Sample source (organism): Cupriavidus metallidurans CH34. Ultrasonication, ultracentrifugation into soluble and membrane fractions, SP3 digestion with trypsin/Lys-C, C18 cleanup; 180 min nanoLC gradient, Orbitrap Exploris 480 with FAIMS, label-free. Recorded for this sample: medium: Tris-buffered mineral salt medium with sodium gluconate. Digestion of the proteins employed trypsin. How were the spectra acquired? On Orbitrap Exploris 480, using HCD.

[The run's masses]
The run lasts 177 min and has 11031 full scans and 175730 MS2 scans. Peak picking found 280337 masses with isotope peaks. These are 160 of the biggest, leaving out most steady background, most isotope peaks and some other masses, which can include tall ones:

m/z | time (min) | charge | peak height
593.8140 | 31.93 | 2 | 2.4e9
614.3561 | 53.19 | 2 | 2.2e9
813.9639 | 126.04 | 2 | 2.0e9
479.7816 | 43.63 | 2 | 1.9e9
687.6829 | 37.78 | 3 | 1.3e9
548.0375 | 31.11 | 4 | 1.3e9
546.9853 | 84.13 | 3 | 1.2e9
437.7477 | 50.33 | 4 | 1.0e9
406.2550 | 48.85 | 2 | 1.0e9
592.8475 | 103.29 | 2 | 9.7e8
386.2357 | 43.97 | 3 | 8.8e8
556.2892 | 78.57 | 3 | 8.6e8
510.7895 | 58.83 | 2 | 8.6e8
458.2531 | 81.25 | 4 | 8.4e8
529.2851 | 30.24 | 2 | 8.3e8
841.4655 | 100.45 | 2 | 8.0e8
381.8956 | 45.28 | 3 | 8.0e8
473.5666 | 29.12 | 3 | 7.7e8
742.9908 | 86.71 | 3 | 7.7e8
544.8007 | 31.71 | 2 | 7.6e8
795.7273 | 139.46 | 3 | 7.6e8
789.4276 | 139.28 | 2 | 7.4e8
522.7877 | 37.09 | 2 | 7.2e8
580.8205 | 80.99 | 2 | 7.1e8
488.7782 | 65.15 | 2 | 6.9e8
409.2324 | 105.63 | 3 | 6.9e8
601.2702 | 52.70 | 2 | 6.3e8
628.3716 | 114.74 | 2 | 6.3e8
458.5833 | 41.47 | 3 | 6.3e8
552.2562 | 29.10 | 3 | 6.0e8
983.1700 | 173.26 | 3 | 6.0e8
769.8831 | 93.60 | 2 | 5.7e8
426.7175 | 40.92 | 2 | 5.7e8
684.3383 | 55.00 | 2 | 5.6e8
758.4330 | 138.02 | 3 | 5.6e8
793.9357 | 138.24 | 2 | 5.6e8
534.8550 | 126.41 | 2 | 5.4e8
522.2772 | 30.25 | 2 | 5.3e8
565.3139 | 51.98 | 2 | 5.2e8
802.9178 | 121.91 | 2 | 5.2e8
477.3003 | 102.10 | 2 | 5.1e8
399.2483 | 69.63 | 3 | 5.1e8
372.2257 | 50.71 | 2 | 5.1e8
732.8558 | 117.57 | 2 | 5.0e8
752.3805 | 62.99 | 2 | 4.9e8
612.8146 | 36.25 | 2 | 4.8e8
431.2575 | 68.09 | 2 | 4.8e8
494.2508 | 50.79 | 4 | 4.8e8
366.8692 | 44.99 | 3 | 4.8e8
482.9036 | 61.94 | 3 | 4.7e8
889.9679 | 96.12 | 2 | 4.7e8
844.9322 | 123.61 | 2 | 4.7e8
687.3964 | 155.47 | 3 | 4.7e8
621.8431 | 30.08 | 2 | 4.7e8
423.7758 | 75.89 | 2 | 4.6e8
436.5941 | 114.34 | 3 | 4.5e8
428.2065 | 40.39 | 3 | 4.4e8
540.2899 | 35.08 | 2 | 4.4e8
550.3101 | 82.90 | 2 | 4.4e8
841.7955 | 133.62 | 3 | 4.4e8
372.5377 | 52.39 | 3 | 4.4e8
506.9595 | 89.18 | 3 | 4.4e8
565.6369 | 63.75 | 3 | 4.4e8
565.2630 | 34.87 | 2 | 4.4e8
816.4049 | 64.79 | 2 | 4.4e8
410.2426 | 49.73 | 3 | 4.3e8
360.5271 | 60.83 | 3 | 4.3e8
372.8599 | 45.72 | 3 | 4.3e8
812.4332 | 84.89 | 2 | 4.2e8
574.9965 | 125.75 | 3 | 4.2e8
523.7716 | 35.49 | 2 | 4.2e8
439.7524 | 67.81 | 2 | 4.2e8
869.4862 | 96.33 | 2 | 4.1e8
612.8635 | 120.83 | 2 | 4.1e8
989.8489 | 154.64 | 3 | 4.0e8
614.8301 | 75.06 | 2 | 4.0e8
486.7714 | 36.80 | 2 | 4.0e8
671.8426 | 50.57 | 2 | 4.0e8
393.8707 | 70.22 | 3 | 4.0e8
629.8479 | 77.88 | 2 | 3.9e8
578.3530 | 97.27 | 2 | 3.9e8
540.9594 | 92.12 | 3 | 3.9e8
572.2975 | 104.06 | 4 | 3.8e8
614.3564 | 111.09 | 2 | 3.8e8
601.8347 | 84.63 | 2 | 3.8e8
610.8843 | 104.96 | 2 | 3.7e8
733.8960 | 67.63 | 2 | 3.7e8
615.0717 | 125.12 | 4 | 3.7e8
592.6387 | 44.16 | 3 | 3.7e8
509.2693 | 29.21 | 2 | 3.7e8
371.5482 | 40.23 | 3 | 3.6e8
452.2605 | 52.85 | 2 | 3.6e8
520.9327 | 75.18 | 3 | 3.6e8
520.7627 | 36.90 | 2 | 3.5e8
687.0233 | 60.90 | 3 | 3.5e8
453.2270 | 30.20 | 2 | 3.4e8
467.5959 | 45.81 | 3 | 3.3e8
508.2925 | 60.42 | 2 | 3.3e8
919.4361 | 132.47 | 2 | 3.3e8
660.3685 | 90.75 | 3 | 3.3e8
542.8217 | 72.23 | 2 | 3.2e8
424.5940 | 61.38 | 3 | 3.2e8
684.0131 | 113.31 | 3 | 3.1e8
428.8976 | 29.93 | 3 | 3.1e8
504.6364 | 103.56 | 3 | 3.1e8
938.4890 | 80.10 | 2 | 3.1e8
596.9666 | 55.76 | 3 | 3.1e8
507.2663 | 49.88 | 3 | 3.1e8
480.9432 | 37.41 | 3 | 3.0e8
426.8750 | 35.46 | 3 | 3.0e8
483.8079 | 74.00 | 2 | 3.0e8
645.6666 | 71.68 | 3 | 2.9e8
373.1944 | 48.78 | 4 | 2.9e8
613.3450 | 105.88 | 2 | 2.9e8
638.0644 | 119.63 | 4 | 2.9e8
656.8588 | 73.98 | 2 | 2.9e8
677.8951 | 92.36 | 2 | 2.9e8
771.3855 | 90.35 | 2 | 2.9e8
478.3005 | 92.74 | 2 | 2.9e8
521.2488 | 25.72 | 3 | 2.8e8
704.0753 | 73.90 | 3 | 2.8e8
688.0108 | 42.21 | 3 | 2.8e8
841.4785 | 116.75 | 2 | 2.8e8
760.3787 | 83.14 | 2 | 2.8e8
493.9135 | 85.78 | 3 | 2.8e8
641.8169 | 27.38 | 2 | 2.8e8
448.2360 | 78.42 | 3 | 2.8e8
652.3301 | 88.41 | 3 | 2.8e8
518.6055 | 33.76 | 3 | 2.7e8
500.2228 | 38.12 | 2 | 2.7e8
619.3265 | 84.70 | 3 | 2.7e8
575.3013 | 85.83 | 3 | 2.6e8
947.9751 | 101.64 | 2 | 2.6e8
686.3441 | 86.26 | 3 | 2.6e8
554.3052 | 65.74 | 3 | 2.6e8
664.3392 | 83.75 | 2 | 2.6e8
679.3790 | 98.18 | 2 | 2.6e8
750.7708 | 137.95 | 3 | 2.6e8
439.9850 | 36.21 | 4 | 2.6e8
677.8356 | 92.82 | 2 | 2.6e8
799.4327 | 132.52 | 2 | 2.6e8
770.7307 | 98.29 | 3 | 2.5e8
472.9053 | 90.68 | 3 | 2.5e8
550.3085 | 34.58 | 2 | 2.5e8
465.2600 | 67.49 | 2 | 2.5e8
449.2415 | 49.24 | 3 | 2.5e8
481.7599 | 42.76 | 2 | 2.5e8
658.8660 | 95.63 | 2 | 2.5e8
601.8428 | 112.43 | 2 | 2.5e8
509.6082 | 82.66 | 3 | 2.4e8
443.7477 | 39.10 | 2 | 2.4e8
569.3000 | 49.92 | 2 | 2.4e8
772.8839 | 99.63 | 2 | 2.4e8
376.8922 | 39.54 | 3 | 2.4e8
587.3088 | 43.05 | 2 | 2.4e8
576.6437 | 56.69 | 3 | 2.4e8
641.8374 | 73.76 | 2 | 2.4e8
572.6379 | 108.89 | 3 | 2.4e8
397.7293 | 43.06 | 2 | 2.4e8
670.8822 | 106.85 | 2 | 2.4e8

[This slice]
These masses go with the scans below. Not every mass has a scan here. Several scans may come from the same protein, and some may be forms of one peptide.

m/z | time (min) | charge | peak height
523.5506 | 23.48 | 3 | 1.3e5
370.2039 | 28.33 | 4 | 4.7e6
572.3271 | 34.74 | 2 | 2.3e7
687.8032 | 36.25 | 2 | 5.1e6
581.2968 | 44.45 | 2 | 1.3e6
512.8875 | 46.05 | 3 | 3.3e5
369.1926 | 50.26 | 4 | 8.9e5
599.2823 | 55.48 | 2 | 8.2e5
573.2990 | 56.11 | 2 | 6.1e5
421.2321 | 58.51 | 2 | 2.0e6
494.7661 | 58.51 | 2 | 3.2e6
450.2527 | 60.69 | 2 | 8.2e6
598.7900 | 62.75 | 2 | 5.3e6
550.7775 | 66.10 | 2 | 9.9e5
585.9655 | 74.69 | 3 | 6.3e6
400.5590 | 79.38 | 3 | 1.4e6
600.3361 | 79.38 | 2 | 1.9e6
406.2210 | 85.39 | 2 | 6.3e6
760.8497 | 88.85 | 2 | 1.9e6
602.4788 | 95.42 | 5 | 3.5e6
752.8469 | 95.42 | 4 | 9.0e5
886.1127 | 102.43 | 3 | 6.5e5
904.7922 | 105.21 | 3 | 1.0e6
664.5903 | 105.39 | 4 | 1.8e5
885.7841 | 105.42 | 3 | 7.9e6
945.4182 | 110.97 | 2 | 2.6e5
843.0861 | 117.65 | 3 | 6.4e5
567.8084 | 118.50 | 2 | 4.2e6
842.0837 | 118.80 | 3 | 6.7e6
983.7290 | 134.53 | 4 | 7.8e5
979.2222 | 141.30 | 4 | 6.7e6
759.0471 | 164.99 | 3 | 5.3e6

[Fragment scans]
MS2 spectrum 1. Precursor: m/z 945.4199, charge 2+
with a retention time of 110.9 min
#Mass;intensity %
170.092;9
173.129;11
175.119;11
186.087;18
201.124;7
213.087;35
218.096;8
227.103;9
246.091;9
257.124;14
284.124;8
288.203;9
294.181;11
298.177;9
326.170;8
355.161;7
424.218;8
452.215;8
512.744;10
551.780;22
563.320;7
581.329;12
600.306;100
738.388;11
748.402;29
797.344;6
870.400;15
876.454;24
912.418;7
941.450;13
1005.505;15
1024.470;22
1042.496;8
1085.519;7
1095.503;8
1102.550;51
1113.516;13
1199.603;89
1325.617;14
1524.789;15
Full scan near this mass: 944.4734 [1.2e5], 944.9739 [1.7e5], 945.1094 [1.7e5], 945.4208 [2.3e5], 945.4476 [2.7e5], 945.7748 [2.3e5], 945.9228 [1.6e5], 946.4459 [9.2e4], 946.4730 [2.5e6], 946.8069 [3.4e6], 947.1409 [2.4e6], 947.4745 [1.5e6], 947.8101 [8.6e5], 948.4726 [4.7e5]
Putative peptide: GQAYSTDAWLEWYGDK
Confidence: 0.60
Other possibilities: something else (0.40)
From: Leucine--tRNA ligase (leuS, Q1LJ30), if the peptide is right
Annotation: 797.344 y6, 186.087 b2, 257.124 b3

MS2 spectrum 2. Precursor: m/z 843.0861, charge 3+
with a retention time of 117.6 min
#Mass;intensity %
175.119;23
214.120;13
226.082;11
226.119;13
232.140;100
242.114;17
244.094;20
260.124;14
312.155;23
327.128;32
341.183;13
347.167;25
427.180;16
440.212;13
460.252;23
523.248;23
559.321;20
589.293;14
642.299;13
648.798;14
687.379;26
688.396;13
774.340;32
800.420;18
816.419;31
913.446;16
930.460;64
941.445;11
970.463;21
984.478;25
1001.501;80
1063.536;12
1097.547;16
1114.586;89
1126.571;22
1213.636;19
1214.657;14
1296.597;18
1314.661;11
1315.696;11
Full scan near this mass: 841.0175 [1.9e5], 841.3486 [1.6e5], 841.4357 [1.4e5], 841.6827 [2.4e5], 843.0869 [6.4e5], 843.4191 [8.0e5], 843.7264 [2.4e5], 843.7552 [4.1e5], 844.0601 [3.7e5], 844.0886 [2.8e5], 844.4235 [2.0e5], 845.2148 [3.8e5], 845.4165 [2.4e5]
Putative peptide: TGTVNWDPVDQTVLANEQVIDGR
Confidence: 0.99
Other possibilities: none found
From: Leucine--tRNA ligase (leuS, Q1LJ30)
Annotation: 175.119 y1, 232.140 y2, 347.167 y3, 460.252 y4, 559.321 y5, 687.379 y6, 816.419 y7, 930.460 y8, 1001.501 y9, 1114.586 y10, 260.124 b3, 774.340 b7, 970.463 b9, 913.446 y8-NH3, 984.478 y9-NH3, 242.114 b3-H2O, 341.183 b4-H2O, 1296.597 b12-H2O, 214.120 int VN, 244.094 int DQ, 312.155 int DPV, 427.180 int DPVD, 440.212 int PVDQ

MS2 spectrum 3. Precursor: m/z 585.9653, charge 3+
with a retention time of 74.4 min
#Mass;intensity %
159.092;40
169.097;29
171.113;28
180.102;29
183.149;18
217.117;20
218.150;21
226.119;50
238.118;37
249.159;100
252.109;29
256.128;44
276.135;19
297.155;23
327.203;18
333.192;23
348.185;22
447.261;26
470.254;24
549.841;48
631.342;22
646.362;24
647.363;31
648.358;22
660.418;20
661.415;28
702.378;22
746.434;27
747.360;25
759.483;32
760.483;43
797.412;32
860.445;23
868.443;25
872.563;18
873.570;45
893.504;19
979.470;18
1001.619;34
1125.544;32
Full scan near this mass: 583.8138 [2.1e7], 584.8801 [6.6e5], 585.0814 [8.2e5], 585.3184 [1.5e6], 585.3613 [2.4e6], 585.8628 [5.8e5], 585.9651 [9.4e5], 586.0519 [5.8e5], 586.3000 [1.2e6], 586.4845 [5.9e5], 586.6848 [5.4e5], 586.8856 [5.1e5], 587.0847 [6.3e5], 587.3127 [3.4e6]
Putative peptide: YLPSAVEQAAQQHWK
Confidence: 0.90
Other possibilities: none found
From: Leucine--tRNA ligase (leuS, Q1LJ30)
Annotation: 333.192 y2, 470.254 y3, 797.412 y6, 868.443 y7, 1125.544 y9, 631.342 b6, 979.470 y8-NH3, 249.159 a2, 238.118 int PSA-H2O, 256.128 int PSA, 159.092 immonium W

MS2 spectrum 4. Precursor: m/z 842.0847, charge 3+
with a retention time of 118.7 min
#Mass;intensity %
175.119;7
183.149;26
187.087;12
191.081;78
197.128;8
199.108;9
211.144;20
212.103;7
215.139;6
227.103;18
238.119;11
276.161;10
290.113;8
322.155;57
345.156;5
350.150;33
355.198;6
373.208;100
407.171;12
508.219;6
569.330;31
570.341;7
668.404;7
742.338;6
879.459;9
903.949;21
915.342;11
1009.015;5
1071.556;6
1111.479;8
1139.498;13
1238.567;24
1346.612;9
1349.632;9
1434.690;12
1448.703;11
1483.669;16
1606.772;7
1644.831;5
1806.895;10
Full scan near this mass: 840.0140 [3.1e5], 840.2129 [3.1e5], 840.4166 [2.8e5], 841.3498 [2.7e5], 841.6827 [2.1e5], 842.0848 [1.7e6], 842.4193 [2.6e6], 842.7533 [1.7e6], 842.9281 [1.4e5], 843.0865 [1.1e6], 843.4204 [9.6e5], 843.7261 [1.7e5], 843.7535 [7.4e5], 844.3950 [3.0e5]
Putative peptide: YWGTPIPLIHC(cam)DSC(cam)GVVPVPEK
Confidence: 0.99
Other possibilities: none found
From: Leucine--tRNA ligase (leuS, Q1LJ30)
Annotation: 373.208 y3, 569.330 y5, 668.404 y6, 1071.556 y10, 1346.612 y12, 1483.669 y13, 742.338 y13 2+, 1806.895 y16, 903.949 y16 2+, 1009.015 y18 2+, 350.150 b2, 407.171 b3, 508.219 b4, 355.198 y3-H2O, 322.155 a2, 183.149 int PI-CO, 197.128 int VP, 199.108 int TP, 211.144 int PI, 227.103 int PE, 345.156 int WGT

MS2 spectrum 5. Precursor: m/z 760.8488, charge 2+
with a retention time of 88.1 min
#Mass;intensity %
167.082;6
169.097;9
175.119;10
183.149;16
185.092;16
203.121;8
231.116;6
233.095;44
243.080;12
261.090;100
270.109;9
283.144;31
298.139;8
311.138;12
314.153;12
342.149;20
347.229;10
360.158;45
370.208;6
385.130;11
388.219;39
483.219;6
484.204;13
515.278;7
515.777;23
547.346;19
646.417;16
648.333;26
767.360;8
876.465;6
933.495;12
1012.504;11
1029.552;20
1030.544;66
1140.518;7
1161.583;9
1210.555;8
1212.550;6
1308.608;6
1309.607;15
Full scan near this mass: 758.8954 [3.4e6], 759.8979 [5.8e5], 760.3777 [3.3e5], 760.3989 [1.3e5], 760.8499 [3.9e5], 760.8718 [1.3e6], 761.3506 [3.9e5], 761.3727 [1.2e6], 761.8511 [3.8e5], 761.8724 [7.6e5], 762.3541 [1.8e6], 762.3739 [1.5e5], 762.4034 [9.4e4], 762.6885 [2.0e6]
Putative peptide: FYAC(cam)SMLPYPSGK
Confidence: 0.90
Other possibilities: none found
From: Leucine--tRNA ligase (leuS, Q1LJ30)
Annotation: 388.219 y4, 648.333 y6, 1210.555 y11, 311.138 b2, 370.208 y4-H2O, 283.144 a2
Apparently also in the isolation window: TTDVTGSIELPQDKEM(ox)VM(ox)PGDNVSITVK (4+, m/z 759.87): 347.229 y3, 547.346 y5, 646.417 y6, 1029.552 y10

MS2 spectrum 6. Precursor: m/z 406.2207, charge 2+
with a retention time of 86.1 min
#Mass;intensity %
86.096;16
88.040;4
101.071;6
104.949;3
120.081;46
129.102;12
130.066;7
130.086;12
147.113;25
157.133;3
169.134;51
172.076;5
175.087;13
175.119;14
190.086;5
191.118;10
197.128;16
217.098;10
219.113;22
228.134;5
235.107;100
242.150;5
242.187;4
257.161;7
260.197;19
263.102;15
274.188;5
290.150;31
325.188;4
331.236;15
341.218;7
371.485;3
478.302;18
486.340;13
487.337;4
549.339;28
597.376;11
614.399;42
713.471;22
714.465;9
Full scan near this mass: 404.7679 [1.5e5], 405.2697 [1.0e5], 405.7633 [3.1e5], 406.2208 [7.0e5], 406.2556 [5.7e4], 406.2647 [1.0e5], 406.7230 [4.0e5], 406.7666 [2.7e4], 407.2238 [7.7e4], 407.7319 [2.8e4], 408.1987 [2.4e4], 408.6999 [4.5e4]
Putative peptide: DFAFALK
Confidence: 0.99
Other possibilities: none found
From: Leucine--tRNA ligase (leuS, Q1LJ30)
Annotation: 147.113 y1, 260.197 y2, 331.236 y3, 478.302 y4, 549.339 y5, 263.102 b2, 129.102 y1-H2O, 130.086 y1-NH3, 242.187 y2-H2O, 88.040 a1, 235.107 a2, 191.118 int FA-CO, 219.113 int FA, 290.150 int AFA, 86.096 immonium L/I, 120.081 immonium F

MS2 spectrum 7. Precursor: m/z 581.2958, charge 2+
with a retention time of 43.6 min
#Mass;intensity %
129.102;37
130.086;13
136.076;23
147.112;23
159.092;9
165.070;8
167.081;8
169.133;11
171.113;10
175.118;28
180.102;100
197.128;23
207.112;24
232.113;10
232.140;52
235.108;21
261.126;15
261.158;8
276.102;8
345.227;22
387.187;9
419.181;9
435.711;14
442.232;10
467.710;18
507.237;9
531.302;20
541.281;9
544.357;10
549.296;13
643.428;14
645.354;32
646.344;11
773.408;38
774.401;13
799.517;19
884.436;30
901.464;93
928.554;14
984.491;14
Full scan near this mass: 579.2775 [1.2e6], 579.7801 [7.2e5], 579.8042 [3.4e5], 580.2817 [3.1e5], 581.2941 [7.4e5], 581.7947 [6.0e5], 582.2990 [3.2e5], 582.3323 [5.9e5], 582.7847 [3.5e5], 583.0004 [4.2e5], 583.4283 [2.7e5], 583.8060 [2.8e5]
Putative peptide: IM(ox)QQNWIGR
Confidence: 0.99
Other possibilities: none found
From: Leucine--tRNA ligase (leuS, Q1LJ30)
Annotation: 175.118 y1, 232.140 y2, 345.227 y3, 531.302 y4, 645.354 y5, 773.408 y6, 901.464 y7, 261.126 b2, 884.436 y7-NH3, 197.128 b2-CH4SO, 549.296 precursor-CH4SO 2+, 159.092 immonium W

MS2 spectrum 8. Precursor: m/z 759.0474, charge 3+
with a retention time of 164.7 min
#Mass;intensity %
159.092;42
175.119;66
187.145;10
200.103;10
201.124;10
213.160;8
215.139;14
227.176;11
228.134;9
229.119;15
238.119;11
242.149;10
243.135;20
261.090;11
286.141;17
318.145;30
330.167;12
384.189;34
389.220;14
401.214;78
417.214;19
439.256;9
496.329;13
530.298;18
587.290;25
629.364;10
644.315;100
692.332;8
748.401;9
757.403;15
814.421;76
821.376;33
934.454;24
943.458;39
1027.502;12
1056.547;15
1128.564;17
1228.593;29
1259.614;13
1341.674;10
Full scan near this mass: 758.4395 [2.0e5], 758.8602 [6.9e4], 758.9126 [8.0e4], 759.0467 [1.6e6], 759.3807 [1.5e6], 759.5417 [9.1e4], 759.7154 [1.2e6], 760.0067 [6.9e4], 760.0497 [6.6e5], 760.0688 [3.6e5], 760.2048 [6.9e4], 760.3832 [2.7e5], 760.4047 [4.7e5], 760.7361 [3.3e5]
Putative peptide: ITDYAQELLGDLEGLGWPER
Confidence: 0.99
Other possibilities: none found
From: Leucine--tRNA ligase (leuS, Q1LJ30)
Annotation: 175.119 y1, 401.214 y3, 587.290 y4, 644.315 y5, 757.403 y6, 814.421 y7, 943.458 y8, 1056.547 y9, 1228.593 y11, 1341.674 y12, 215.139 b2, 330.167 b3, 692.332 b6, 821.376 b7, 934.454 b8, 384.189 y3-NH3, 187.145 a2, 200.103 int AQ, 201.124 int DL-CO, 227.176 int LL, 228.134 int GLG, 229.119 int DL, 243.135 int EL, 286.141 int LGD, 159.092 immonium W

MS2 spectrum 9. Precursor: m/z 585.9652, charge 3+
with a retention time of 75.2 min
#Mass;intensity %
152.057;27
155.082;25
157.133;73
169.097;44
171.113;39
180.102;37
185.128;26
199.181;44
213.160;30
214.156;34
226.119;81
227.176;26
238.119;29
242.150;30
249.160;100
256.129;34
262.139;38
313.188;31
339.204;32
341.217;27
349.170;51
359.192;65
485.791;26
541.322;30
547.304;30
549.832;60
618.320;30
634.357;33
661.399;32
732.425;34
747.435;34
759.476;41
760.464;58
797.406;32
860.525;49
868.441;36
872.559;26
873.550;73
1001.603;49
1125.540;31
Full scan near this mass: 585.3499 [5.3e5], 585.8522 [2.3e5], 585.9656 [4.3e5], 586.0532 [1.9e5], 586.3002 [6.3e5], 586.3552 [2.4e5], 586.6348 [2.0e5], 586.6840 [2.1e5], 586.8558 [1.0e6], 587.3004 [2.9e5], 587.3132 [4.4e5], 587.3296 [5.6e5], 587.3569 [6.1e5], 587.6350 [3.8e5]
Same precursor as scan 3. The peaks in common include that scan's y6, y7 and y9.
Putative peptide: YLPSAVEQAAQQHWK
Confidence: 0.60
Other possibilities: something else (0.40)
From: Leucine--tRNA ligase (leuS, Q1LJ30), if the peptide is right
Annotation: 797.406 y6, 868.441 y7, 1125.540 y9, 249.160 a2

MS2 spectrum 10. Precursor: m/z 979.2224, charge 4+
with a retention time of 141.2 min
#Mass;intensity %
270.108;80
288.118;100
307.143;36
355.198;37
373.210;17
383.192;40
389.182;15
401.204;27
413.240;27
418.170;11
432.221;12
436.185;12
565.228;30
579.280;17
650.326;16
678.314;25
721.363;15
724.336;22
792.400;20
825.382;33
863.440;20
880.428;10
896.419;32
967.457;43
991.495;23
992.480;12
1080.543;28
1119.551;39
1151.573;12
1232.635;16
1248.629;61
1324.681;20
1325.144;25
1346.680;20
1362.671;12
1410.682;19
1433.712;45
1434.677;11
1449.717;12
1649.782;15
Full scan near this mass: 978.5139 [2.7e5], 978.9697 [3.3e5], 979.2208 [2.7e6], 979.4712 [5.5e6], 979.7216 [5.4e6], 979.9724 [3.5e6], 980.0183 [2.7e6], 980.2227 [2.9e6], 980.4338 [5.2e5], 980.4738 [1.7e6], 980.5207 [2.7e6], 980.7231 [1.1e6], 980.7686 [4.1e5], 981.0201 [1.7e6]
Putative peptide: ADTIMGVTFC(cam)AVAAEHPLATHAAESNPALAAFIEEC(cam)K
Confidence: 0.90
Other possibilities: none found
From: Leucine--tRNA ligase (leuS, Q1LJ30)
Annotation: 307.143 y2, 436.185 y3, 565.228 y4, 678.314 y5, 825.382 y6, 896.419 y7, 967.457 y8, 1080.543 y9, 1151.573 y10, 1248.629 y11, 1362.671 y12, 1449.717 y13, 1649.782 y15, 288.118 b3, 401.204 b4, 418.170 y3-H2O, 270.108 b3-H2O, 383.192 b4-H2O, 373.210 a4, 389.182 int MGVT

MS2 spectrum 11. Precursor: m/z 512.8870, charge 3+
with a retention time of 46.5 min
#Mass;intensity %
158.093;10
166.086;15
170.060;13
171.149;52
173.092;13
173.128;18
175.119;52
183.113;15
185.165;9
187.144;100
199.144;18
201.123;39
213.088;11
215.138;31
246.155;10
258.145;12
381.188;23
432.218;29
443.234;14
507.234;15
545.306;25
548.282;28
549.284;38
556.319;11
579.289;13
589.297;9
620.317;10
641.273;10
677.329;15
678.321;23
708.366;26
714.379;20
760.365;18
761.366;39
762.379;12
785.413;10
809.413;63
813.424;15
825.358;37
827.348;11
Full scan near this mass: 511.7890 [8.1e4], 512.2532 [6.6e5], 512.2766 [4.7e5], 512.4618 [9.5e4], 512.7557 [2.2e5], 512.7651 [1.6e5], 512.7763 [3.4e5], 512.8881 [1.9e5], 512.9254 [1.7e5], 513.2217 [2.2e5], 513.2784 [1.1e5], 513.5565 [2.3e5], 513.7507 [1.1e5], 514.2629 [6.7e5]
Putative peptide: HGSVMEADMATMEK
Confidence: 0.90
Other possibilities: none found
From: Leucine--tRNA ligase (leuS, Q1LJ30)
Annotation: 579.289 y5, 825.358 y7, 381.188 b4, 641.273 b6, 827.348 b8, 258.145 y2-H2O

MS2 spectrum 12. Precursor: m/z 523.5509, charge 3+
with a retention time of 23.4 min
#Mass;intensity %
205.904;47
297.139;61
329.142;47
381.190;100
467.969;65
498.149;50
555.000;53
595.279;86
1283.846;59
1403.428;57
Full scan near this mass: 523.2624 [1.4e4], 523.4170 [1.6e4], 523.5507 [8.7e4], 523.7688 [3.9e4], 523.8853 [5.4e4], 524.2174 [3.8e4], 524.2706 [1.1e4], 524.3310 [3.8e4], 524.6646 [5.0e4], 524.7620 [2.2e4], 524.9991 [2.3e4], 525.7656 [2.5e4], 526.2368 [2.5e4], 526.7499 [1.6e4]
Putative peptide: HGSVM(ox)EADMATM(ox)EK
Confidence: 0.30
Other possibilities: HGSVMEADM(ox)ATM(ox)EK (0.30); something else (0.40)
Too few site-determining ions to place the modification firmly.
From: Leucine--tRNA ligase (leuS, Q1LJ30), if the peptide is right
Annotation (top candidate): 595.279 y5, 381.190 b4, 329.142 b6 2+

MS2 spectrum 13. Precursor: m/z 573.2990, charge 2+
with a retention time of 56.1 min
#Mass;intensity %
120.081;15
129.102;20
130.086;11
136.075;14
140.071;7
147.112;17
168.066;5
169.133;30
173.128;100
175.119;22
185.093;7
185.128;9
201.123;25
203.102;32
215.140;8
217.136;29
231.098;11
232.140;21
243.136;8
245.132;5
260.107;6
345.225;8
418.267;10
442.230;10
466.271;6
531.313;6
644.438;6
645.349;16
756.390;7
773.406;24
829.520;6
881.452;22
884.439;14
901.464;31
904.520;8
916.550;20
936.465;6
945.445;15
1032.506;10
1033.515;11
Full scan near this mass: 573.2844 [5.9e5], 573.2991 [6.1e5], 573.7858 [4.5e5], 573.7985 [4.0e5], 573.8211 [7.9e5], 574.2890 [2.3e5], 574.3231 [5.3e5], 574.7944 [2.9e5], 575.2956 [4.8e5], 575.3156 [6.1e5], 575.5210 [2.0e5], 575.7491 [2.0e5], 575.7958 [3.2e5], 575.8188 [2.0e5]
Relative to scan 7, this peptide measures about 15.99 Da lighter. Shared peaks include that scan's y1, y2, y3, y5, y6 and y7. Moved by the same mass: scan 7's b2 to 245.132.
Putative peptide: IMQQNWIGR
Confidence: 0.99
Other possibilities: none found
From: Leucine--tRNA ligase (leuS, Q1LJ30)
Annotation: 175.119 y1, 232.140 y2, 345.225 y3, 645.349 y5, 773.406 y6, 901.464 y7, 1032.506 y8, 245.132 b2, 884.439 y7-NH3, 217.136 a2, 1033.515 y8 isotope

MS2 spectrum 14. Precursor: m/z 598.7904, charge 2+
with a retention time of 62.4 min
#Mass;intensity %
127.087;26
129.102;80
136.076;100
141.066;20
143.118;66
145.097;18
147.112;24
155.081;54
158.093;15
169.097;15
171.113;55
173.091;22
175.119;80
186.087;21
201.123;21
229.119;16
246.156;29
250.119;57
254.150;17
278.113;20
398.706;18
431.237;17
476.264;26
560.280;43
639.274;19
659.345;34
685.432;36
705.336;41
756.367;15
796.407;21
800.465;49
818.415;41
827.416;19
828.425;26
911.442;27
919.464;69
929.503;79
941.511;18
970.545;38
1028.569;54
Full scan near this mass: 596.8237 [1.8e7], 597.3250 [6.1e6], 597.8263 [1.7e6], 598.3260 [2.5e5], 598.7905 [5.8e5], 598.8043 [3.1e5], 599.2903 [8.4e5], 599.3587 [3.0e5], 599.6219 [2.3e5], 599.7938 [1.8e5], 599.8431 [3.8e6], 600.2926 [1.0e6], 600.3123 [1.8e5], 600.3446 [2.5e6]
Putative peptide: NYTINDVMAR
Confidence: 0.99
Other possibilities: none found
From: Leucine--tRNA ligase (leuS, Q1LJ30)
Annotation: 175.119 y1, 246.156 y2, 476.264 y4, 705.336 y6, 818.415 y7, 919.464 y8, 278.113 b2, 158.093 y1-NH3, 250.119 a2, 136.076 immonium Y

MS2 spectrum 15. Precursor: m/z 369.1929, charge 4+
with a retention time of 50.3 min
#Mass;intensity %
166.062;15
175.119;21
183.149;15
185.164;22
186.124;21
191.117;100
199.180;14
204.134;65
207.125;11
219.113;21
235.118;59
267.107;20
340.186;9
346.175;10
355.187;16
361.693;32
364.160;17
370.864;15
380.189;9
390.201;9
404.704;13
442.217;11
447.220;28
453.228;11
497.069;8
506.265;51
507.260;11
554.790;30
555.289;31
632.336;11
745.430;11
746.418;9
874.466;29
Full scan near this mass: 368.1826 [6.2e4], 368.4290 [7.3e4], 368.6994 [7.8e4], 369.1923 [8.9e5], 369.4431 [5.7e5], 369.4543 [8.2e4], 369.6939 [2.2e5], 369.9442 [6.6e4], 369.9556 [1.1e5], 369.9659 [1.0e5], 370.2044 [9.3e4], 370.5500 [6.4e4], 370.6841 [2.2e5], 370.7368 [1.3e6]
Putative peptide: FAFPHEIK(cam)GADGK
Confidence: 0.75
Other possibilities: something else (0.25)
From: Leucine--tRNA ligase (leuS, Q1LJ30), if the peptide is right
Annotation: 204.134 y2, 390.201 y4, 447.220 y5, 632.336 y6, 874.466 y8, 506.265 y9 2+, 554.790 y10 2+, 219.113 b2, 186.124 y2-H2O, 191.117 a2, 207.125 int PH-CO, 235.118 int PH, 267.107 int HE, 364.160 int PHE, 453.228 int AFPH, 555.289 y10 2+ isotope

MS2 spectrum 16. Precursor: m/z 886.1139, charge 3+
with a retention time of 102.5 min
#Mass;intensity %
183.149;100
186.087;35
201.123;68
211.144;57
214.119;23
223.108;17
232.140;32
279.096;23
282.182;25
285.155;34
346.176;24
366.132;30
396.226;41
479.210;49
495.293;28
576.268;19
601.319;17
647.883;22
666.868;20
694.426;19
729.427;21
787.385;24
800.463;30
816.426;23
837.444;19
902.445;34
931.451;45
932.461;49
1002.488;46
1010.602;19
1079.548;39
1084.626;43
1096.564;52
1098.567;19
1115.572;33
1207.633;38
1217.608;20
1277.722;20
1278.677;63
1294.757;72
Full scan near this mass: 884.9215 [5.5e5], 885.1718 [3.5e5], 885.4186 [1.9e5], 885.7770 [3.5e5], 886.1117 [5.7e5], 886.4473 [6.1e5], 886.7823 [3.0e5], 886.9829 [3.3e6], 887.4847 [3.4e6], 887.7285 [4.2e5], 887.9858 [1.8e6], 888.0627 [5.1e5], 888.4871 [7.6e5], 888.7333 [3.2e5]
Putative peptide: KTGTVNWDPVDQTVLAN(deam)EQVIDGR
Confidence: 0.90
Other possibilities: none found
From: Leucine--tRNA ligase (leuS, Q1LJ30)
Annotation: 232.140 y2, 816.426 y7, 931.451 y8, 1002.488 y9, 1115.572 y10, 601.319 b6, 902.445 b8, 1098.567 b10, 932.461 y8 isotope

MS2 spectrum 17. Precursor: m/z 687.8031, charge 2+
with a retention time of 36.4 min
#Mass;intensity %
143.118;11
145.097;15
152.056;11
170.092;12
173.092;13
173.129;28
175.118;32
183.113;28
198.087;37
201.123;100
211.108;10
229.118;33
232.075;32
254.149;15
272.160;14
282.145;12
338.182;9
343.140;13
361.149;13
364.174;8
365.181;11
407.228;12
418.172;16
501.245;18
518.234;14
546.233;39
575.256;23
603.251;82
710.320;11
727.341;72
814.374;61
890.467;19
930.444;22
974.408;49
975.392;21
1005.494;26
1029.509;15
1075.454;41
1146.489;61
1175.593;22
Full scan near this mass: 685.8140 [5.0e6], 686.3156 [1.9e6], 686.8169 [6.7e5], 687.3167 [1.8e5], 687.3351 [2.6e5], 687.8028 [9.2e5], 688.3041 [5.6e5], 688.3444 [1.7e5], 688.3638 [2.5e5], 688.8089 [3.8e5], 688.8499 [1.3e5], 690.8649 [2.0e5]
Putative peptide: EVATC(cam)SPEYYR
Confidence: 0.99
Other possibilities: none found
From: Leucine--tRNA ligase (leuS, Q1LJ30)
Annotation: 175.118 y1, 338.182 y2, 501.245 y3, 727.341 y5, 364.174 y5 2+, 814.374 y6, 974.408 y7, 1075.454 y8, 1146.489 y9, 229.118 b2, 710.320 y5-NH3, 211.108 b2-H2O, 282.145 b3-H2O, 201.123 a2, 272.160 a3, 145.097 int AT-CO, 173.092 int AT

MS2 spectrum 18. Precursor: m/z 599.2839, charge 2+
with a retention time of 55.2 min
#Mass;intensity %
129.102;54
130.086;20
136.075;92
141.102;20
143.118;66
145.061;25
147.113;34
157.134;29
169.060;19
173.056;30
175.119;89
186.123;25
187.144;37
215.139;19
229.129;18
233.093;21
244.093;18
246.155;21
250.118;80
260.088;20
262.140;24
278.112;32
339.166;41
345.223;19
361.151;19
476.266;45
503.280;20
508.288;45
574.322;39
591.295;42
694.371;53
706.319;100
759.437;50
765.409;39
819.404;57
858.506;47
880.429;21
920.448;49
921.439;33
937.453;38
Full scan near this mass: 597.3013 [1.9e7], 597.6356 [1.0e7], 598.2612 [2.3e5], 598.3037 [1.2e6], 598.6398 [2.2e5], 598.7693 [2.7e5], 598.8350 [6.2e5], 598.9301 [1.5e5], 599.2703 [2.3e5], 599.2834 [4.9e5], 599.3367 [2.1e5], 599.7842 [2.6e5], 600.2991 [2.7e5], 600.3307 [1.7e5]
Relative to scan 14, the neutral mass is about 0.99 Da heavier. Recurring here: scan 14's b2, y1, y2 and y4. Shifted by that mass: that scan's y6 to 706.319, y7 to 819.404, y8 to 920.448.
Putative peptide: NYTIN(deam)DVMAR
Confidence: 0.99
Other possibilities: none found
From: Leucine--tRNA ligase (leuS, Q1LJ30)
Annotation: 175.119 y1, 246.155 y2, 476.266 y4, 591.295 y5, 706.319 y6, 819.404 y7, 920.448 y8, 278.112 b2, 229.129 y2-NH3, 361.151 b3-H2O, 250.118 a2, 187.144 int TI-CO, 215.139 int TI, 136.075 immonium Y

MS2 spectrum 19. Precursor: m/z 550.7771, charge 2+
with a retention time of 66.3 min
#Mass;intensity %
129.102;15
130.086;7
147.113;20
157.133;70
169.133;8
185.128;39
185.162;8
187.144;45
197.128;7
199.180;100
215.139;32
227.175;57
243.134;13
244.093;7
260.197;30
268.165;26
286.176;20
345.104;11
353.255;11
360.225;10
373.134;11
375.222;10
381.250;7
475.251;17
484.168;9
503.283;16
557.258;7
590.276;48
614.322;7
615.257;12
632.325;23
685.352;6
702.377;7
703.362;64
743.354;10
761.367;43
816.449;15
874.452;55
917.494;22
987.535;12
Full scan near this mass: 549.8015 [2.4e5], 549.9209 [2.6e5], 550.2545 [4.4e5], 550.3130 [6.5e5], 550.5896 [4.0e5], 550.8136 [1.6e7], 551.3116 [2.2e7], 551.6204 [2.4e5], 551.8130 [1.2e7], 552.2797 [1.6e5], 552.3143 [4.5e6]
Putative peptide: EIPM(ox)YYLR
Confidence: 0.40
Other possibilities: something else (0.60)
From: Leucine--tRNA ligase (leuS, Q1LJ30), if the peptide is right
Annotation: 614.322 y4, 761.367 y5, 243.134 b2, 215.139 a2
Apparently also in the isolation window: LLIEEGADIK (2+, m/z 550.81): 147.113 y1, 227.175 b2, 260.197 y2, 375.222 y3, 503.283 y5, 632.325 y6, 874.452 y8, 987.535 y9

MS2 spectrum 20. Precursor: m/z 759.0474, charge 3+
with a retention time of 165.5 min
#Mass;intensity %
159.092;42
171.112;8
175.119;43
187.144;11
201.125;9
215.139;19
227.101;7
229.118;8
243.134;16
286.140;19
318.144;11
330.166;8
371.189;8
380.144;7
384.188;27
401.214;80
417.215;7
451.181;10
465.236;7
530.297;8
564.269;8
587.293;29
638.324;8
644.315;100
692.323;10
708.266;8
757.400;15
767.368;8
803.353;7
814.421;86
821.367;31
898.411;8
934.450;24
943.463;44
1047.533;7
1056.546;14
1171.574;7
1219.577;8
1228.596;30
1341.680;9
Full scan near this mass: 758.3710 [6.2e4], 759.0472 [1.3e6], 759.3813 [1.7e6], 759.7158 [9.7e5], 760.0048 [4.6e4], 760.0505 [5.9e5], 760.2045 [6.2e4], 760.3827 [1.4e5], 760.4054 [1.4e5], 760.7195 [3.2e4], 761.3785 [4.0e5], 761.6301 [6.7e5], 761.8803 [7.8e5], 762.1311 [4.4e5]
Same precursor as scan 8. Recurring here: scan 8's y4, y5, y6, y7, y8, y9, y11 and y12.
Putative peptide: ITDYAQELLGDLEGLGWPER
Confidence: 0.99
Other possibilities: none found
From: Leucine--tRNA ligase (leuS, Q1LJ30)
Annotation: 175.119 y1, 401.214 y3, 587.293 y4, 644.315 y5, 757.400 y6, 814.421 y7, 943.463 y8, 1056.546 y9, 1171.574 y10, 1228.596 y11, 1341.680 y12, 215.139 b2, 330.166 b3, 564.269 b5, 692.323 b6, 821.367 b7, 934.450 b8, 1047.533 b9, 1219.577 b11, 384.188 y3-NH3, 803.353 b7-H2O, 187.144 a2, 171.112 int LG, 201.125 int DL-CO, 227.101 int PE, 229.118 int DL, 243.134 int EL, 286.140 int LGD, 371.189 int QEL, 380.144 int TDY, 451.181 int TDYA, 159.092 immonium W

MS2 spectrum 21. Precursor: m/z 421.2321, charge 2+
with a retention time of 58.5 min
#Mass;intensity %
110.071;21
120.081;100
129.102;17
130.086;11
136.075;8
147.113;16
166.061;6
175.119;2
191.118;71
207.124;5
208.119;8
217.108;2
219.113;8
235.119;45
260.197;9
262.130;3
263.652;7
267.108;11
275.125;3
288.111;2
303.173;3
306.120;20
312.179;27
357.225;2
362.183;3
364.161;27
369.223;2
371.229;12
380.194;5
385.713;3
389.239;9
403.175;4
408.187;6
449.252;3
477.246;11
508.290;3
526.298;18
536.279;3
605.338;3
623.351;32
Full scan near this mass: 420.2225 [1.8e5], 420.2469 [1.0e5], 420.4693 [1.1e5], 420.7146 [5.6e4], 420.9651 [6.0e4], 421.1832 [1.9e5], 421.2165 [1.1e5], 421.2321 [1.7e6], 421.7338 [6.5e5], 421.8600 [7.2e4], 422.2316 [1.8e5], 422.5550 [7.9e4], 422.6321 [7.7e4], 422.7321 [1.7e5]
Putative peptide: AFPHEIK
Confidence: 0.99
Other possibilities: none found
From: Leucine--tRNA ligase (leuS, Q1LJ30)
Annotation: 147.113 y1, 260.197 y2, 389.239 y3, 526.298 y4, 263.652 y4 2+, 623.351 y5, 312.179 y5 2+, 385.713 y6 2+, 219.113 b2, 129.102 y1-H2O, 130.086 y1-NH3, 371.229 y3-H2O, 508.290 y4-H2O, 605.338 y5-H2O, 303.173 y5-H2O 2+, 191.118 a2, 207.124 int PH-CO, 235.119 int PH, 267.108 int HE, 362.183 int HEI-H2O, 364.161 int PHE, 380.194 int HEI, 477.246 int PHEI, 110.071 immonium H, 120.081 immonium F

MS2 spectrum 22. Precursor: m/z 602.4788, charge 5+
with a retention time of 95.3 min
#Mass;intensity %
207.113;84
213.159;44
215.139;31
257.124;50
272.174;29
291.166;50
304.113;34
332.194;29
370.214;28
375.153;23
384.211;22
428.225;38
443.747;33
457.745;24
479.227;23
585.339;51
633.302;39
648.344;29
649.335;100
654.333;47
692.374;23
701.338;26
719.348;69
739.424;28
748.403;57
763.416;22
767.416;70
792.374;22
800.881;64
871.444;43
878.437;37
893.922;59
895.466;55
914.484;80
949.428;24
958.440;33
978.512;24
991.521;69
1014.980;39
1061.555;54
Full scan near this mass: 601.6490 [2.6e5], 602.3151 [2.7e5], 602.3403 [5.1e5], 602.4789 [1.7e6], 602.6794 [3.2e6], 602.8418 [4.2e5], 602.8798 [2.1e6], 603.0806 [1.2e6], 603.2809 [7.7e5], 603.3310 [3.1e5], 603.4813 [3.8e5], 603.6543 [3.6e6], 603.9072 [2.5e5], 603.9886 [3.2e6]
Putative peptide: GQAYSTDAWLEWYGDKEHGLC(cam)IHSGK
Confidence: 0.90
Other possibilities: none found
From: Leucine--tRNA ligase (leuS, Q1LJ30)
Annotation: 291.166 y3, 428.225 y4, 701.338 y6, 871.444 y8, 719.348 y13 2+, 800.881 y14 2+, 893.922 y15 2+, 958.440 y16 2+, 1014.980 y17 2+, 257.124 b3, 792.374 y14-NH3 2+, 949.428 y16-H2O 2+, 304.113 int STD, 375.153 int STDA

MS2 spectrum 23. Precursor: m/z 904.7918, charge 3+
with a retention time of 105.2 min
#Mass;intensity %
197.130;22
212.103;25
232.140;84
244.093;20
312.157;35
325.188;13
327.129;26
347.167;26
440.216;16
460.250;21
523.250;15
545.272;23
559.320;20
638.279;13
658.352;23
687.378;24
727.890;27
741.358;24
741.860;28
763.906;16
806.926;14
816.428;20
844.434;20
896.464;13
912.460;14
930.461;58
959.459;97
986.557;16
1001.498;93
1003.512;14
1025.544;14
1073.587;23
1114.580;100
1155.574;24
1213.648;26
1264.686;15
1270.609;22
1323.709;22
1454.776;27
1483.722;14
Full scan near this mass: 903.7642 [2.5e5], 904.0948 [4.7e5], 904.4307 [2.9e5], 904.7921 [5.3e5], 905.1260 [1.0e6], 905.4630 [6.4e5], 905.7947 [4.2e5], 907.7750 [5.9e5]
Compared with scan 2, this peptide measures about 185.12 Da heavier. Recurring here: that scan's y3, y4, y5, y6, y7, y8, y9 and y10. Shifted by that mass: scan 2's b7 to 959.459 (b8 here), b9 to 1155.574 (b10 here).
Putative peptide: K(cam)TGTVNWDPVDQTVLANEQVIDGR
Confidence: 0.65
Other possibilities: (cam)-KTGTVNWDPVDQTVLANEQVIDGR (0.10); something else (0.25)
Too few site-determining ions to place the modification firmly.
From: Leucine--tRNA ligase (leuS, Q1LJ30), if the peptide is right
Annotation (top candidate): 232.140 y2, 347.167 y3, 460.250 y4, 559.320 y5, 687.378 y6, 816.428 y7, 930.461 y8, 1001.498 y9, 1114.580 y10, 1213.648 y11, 658.352 b6, 844.434 b7, 959.459 b8, 1155.574 b10, 1270.609 b11, 912.460 y8-H2O, 741.358 b13-H2O 2+, 197.130 int PV, 244.093 int DQ, 312.157 int DPV, 440.216 int PVDQ, 741.860 b13-H2O 2+ isotope

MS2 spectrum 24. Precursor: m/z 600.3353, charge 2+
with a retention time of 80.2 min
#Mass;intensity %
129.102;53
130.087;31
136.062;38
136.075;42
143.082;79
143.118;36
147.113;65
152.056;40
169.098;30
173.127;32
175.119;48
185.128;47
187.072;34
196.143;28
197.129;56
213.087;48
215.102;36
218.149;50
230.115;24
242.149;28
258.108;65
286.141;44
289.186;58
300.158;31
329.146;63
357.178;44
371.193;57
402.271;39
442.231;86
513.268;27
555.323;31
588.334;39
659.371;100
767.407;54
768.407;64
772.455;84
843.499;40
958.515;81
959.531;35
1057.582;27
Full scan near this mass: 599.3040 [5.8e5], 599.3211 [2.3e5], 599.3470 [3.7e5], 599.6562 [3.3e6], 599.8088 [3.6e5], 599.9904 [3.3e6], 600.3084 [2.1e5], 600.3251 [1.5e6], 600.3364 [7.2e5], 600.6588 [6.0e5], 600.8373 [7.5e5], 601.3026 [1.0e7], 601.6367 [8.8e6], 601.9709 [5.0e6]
Putative peptide: AAVDAIAADLAAK
Confidence: 0.99
Other possibilities: none found
From: Leucine--tRNA ligase (leuS, Q1LJ30)
Annotation: 147.113 y1, 218.149 y2, 289.186 y3, 402.271 y4, 588.334 y6, 659.371 y7, 772.455 y8, 843.499 y9, 958.515 y10, 1057.582 y11, 143.082 b2, 242.149 b3, 357.178 b4, 129.102 y1-H2O, 130.087 y1-NH3, 258.108 int AAD, 286.141 int AVD, 371.193 int DAIA

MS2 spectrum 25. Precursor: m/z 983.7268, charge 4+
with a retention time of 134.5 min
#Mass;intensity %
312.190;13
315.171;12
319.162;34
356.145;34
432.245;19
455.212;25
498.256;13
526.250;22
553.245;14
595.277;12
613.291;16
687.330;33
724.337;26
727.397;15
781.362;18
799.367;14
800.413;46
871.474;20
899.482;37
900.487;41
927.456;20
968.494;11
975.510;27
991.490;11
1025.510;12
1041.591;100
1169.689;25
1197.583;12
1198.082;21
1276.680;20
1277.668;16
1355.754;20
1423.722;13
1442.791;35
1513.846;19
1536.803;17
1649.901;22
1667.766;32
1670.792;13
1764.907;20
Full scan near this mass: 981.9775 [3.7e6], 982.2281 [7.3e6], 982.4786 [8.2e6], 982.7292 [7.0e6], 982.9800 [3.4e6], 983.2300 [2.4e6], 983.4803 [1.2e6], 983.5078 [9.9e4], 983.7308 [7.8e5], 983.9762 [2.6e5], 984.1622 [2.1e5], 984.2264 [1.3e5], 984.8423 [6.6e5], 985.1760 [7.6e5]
Putative peptide: no peptide assigned

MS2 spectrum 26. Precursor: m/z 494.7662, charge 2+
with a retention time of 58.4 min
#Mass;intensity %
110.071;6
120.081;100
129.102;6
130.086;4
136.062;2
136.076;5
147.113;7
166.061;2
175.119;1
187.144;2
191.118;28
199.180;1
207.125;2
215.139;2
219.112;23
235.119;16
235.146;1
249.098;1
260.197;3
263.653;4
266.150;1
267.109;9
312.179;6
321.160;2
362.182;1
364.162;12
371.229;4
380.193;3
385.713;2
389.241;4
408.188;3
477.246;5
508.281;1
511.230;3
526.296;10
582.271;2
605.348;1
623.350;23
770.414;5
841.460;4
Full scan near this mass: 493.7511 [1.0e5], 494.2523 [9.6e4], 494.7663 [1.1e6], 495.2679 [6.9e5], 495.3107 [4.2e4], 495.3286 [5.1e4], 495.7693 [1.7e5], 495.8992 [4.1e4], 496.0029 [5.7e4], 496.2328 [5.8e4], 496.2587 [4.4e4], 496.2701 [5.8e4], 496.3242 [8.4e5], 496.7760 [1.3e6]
Against scan 21, the neutral mass is about 147.07 Da heavier. The two peak together, so the shorter may have broken off the longer in the ion source. Recurring here: that scan's y1, y2, y3, y4, y4 2+, y5, y5 2+ and y6 2+.
Putative peptide: FAFPHEIK
Confidence: 0.99
Other possibilities: none found
From: Leucine--tRNA ligase (leuS, Q1LJ30)
Annotation: 147.113 y1, 260.197 y2, 389.241 y3, 526.296 y4, 263.653 y4 2+, 623.350 y5, 312.179 y5 2+, 770.414 y6, 385.713 y6 2+, 841.460 y7, 219.112 b2, 129.102 y1-H2O, 130.086 y1-NH3, 371.229 y3-H2O, 191.118 a2, 207.125 int PH-CO, 235.119 int PH, 249.098 int HE-H2O, 267.109 int HE, 362.182 int HEI-H2O, 364.162 int PHE, 380.193 int HEI, 477.246 int PHEI, 511.230 int FPHE, 110.071 immonium H, 120.081 immonium F

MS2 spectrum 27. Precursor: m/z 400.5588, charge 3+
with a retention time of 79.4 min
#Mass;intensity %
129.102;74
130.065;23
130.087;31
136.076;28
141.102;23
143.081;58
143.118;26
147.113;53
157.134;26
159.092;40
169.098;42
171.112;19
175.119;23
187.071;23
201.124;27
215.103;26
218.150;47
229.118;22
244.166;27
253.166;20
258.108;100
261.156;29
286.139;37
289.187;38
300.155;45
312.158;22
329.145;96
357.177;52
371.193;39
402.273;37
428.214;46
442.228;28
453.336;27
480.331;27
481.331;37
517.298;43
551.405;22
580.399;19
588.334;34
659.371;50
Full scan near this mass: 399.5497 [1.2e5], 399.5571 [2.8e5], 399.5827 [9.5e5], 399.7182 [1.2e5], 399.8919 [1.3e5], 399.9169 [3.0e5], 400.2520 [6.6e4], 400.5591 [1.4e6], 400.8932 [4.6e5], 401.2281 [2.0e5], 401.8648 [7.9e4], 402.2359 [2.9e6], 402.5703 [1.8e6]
Same neutral mass as scan 24, in a different charge state. Shared peaks include scan 24's b2, b4, y1, y2, y3, y4, y6 and y7.
Putative peptide: AAVDAIAADLAAK
Confidence: 0.99
Other possibilities: none found
From: Leucine--tRNA ligase (leuS, Q1LJ30)
Annotation: 147.113 y1, 218.150 y2, 289.187 y3, 402.273 y4, 517.298 y5, 588.334 y6, 659.371 y7, 143.081 b2, 357.177 b4, 428.214 b5, 129.102 y1-H2O, 130.087 y1-NH3, 201.124 y2-NH3, 258.108 int AAD, 286.139 int AVD, 300.155 int DAI, 371.193 int DAIA

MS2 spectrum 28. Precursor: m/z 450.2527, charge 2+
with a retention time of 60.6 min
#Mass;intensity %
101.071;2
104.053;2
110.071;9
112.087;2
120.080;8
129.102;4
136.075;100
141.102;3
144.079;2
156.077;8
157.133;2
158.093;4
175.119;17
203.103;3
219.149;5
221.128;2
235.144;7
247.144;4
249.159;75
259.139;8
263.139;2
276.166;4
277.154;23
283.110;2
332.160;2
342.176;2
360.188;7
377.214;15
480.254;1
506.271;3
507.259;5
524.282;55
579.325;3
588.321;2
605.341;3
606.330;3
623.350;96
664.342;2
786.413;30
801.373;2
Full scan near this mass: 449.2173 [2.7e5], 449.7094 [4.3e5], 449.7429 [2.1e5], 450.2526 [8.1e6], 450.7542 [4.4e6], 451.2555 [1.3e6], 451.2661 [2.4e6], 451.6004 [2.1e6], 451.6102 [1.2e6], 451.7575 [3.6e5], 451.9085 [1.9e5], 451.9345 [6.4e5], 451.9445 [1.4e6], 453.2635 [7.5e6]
Putative peptide: LYVFTTR
Confidence: 0.99
Other possibilities: none found
From: Leucine--tRNA ligase (leuS, Q1LJ30)
Annotation: 175.119 y1, 276.166 y2, 377.214 y3, 524.282 y4, 623.350 y5, 786.413 y6, 277.154 b2, 158.093 y1-NH3, 360.188 y3-NH3, 506.271 y4-H2O, 507.259 y4-NH3, 605.341 y5-H2O, 606.330 b5-H2O, 249.159 a2, 203.103 int TT, 219.149 int VF-CO, 235.144 int YV-CO, 247.144 int VF, 263.139 int YV, 112.087 immonium R-NH3, 120.080 immonium F, 136.075 immonium Y

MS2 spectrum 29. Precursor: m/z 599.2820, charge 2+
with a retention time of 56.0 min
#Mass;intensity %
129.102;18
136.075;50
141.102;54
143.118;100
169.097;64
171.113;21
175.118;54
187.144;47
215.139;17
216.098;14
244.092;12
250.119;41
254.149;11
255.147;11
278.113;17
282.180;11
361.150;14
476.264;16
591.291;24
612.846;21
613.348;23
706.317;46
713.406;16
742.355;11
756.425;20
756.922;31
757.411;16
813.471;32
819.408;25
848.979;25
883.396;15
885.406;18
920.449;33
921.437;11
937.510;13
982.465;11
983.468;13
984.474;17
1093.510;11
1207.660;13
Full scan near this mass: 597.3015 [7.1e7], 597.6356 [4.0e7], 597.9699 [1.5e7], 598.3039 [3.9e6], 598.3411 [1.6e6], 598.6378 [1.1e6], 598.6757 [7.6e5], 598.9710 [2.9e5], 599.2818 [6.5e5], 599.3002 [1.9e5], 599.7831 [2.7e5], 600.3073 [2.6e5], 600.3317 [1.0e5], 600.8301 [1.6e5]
The same precursor as scan 18. Shared peaks include scan 18's b2, y1, y4, y5, y6, y7 and y8.
Putative peptide: NYTIN(deam)DVMAR
Confidence: 0.99
Other possibilities: none found
From: Leucine--tRNA ligase (leuS, Q1LJ30)
Annotation: 175.118 y1, 476.264 y4, 591.291 y5, 706.317 y6, 819.408 y7, 920.449 y8, 278.113 b2, 361.150 b3-H2O, 250.119 a2, 136.075 immonium Y

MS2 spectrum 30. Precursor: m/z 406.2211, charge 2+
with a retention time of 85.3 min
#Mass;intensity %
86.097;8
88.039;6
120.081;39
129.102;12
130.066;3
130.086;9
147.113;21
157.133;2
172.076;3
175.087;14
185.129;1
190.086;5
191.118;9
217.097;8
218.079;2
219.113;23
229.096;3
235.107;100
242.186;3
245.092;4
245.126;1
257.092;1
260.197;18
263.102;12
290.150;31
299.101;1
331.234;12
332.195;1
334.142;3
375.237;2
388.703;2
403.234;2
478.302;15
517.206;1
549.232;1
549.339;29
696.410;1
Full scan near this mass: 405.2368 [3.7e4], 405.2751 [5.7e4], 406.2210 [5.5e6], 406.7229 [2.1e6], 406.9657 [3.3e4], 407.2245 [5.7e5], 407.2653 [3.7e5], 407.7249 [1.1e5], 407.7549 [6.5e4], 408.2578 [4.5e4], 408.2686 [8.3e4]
The same precursor as scan 6. Recurring here: that scan's b2, y1, y2, y3, y4 and y5.
Putative peptide: DFAFALK
Confidence: 0.99
Other possibilities: none found
From: Leucine--tRNA ligase (leuS, Q1LJ30)
Annotation: 147.113 y1, 260.197 y2, 331.234 y3, 478.302 y4, 549.339 y5, 696.410 y6, 263.102 b2, 334.142 b3, 129.102 y1-H2O, 130.086 y1-NH3, 242.186 y2-H2O, 245.092 b2-H2O, 88.039 a1, 235.107 a2, 157.133 int AL-CO, 185.129 int AL, 191.118 int FA-CO, 219.113 int FA, 290.150 int AFA, 332.195 int FAL, 403.234 int AFAL, 86.097 immonium L/I, 120.081 immonium F

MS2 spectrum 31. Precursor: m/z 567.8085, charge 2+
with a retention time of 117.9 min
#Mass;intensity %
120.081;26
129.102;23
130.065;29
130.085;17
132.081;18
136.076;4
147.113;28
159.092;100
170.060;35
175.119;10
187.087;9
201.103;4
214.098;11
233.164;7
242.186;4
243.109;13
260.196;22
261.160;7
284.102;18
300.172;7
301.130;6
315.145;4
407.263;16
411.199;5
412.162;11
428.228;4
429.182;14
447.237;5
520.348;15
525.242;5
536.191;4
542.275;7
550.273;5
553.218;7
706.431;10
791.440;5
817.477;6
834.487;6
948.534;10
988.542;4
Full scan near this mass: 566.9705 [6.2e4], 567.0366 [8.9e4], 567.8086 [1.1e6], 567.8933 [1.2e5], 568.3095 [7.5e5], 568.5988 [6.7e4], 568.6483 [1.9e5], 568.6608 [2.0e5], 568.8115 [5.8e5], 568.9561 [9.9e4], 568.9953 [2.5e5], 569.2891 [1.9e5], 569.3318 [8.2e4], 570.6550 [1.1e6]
Putative peptide: WNQWLFLK
Confidence: 0.99
Other possibilities: none found
From: Leucine--tRNA ligase (leuS, Q1LJ30)
Annotation: 147.113 y1, 260.196 y2, 407.263 y3, 520.348 y4, 706.431 y5, 834.487 y6, 948.534 y7, 301.130 b2, 429.182 b3, 129.102 y1-H2O, 130.085 y1-NH3, 242.186 y2-H2O, 284.102 b2-NH3, 412.162 b3-NH3, 233.164 int LF-CO, 243.109 int NQ, 261.160 int LF, 300.172 int WL, 315.145 int QW, 428.228 int QWL, 447.237 int WLF, 542.275 int NQWL, 120.081 immonium F, 159.092 immonium W

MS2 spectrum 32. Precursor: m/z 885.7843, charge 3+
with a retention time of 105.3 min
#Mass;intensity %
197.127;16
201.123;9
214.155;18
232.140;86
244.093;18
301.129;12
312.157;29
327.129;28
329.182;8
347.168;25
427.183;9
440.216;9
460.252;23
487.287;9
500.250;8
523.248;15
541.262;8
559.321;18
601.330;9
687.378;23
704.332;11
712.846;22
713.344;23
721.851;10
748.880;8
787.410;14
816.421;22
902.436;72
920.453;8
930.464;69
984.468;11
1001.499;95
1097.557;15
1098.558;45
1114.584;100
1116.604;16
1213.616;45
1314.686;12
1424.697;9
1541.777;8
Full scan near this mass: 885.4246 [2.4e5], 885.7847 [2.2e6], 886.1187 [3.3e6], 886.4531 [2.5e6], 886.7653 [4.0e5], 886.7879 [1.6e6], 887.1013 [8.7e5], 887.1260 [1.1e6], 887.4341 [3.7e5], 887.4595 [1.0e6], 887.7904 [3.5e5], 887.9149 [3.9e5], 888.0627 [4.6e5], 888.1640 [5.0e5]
Against scan 16, this peptide measures about 0.99 Da lighter. Recurring here: scan 16's b6, b8, b10, y2 and y7. Shifted by that mass: that scan's y8 to 930.464, y9 to 1001.499, y10 to 1114.584.
Putative peptide: KTGTVNWDPVDQTVLANEQVIDGR
Confidence: 0.99
Other possibilities: none found
From: Leucine--tRNA ligase (leuS, Q1LJ30)
Annotation: 232.140 y2, 347.168 y3, 460.252 y4, 559.321 y5, 687.378 y6, 816.421 y7, 930.464 y8, 1001.499 y9, 1114.584 y10, 487.287 b5, 601.330 b6, 787.410 b7, 902.436 b8, 500.250 b9 2+, 1098.558 b10, 721.851 b13 2+, 984.468 y9-NH3, 1097.557 y10-NH3, 712.846 b13-H2O 2+, 197.127 int PV, 201.123 int TV, 244.093 int DQ, 301.129 int NW, 312.157 int DPV, 329.182 int QTV, 427.183 int DPVD, 440.216 int PVDQ, 541.262 int PVDQT, 713.344 b13-H2O 2+ isotope

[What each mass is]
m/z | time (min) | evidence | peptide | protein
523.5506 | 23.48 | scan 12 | HGSVM(ox)EADMATM(ox)EK (only a guess) | leuS, if the peptide is right
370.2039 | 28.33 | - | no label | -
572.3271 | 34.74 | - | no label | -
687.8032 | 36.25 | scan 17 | EVATC(cam)SPEYYR | leuS
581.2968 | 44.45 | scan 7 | IM(ox)QQNWIGR | leuS
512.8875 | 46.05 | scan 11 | HGSVMEADMATMEK | leuS
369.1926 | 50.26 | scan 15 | FAFPHEIK(cam)GADGK (uncertain) | leuS, if the peptide is right
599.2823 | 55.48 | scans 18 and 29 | NYTIN(deam)DVMAR | leuS
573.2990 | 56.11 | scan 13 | IMQQNWIGR | leuS
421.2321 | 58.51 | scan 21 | AFPHEIK | leuS
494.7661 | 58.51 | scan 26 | FAFPHEIK | leuS
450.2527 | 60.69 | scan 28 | LYVFTTR | leuS
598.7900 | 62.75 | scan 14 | NYTINDVMAR | leuS
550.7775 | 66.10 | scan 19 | EIPM(ox)YYLR (only a guess) | leuS, if the peptide is right
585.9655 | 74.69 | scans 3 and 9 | YLPSAVEQAAQQHWK | leuS
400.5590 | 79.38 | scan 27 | AAVDAIAADLAAK | leuS
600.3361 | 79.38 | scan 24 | AAVDAIAADLAAK | leuS
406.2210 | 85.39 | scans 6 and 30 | DFAFALK | leuS
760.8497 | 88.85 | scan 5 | FYAC(cam)SMLPYPSGK | leuS
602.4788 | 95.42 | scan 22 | GQAYSTDAWLEWYGDKEHGLC(cam)IHSGK | leuS
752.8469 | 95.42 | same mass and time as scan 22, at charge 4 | GQAYSTDAWLEWYGDKEHGLC(cam)IHSGK | leuS
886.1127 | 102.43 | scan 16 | KTGTVNWDPVDQTVLAN(deam)EQVIDGR | leuS
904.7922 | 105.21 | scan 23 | K(cam)TGTVNWDPVDQTVLANEQVIDGR (uncertain) | leuS, if the peptide is right
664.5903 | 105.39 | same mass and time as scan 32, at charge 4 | KTGTVNWDPVDQTVLANEQVIDGR | leuS
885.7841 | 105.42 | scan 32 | KTGTVNWDPVDQTVLANEQVIDGR | leuS
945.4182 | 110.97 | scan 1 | GQAYSTDAWLEWYGDK (uncertain) | leuS, if the peptide is right
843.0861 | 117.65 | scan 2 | TGTVNWDPVDQTVLANEQVIDGR | leuS
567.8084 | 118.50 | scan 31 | WNQWLFLK | leuS
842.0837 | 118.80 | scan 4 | YWGTPIPLIHC(cam)DSC(cam)GVVPVPEK | leuS
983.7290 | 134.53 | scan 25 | no label | -
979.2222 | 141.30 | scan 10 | ADTIMGVTFC(cam)AVAAEHPLATHAAESNPALAAFIEEC(cam)K | leuS
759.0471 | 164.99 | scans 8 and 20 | ITDYAQELLGDLEGLGWPER | leuS

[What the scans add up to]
- Scans 2, 3, 4, 5, 6, 7, 8, 10, 11, 13, 14, 16, 17, 18, 20, 21, 22, 24, 26, 27, 28, 29, 30, 31 and 32: 18 peptides of Leucine--tRNA ligase (leuS, Q1LJ30). These scans cover residues 5-19, 41-53, 61-70, 130-148, 158-181, 201-220, 223-231, 237-244, 256-313, 358-364, 377-402, 410-422 and 443-464 of its 873 residues. Scans 1, 9, 12, 15, 19 and 23 may belong here too.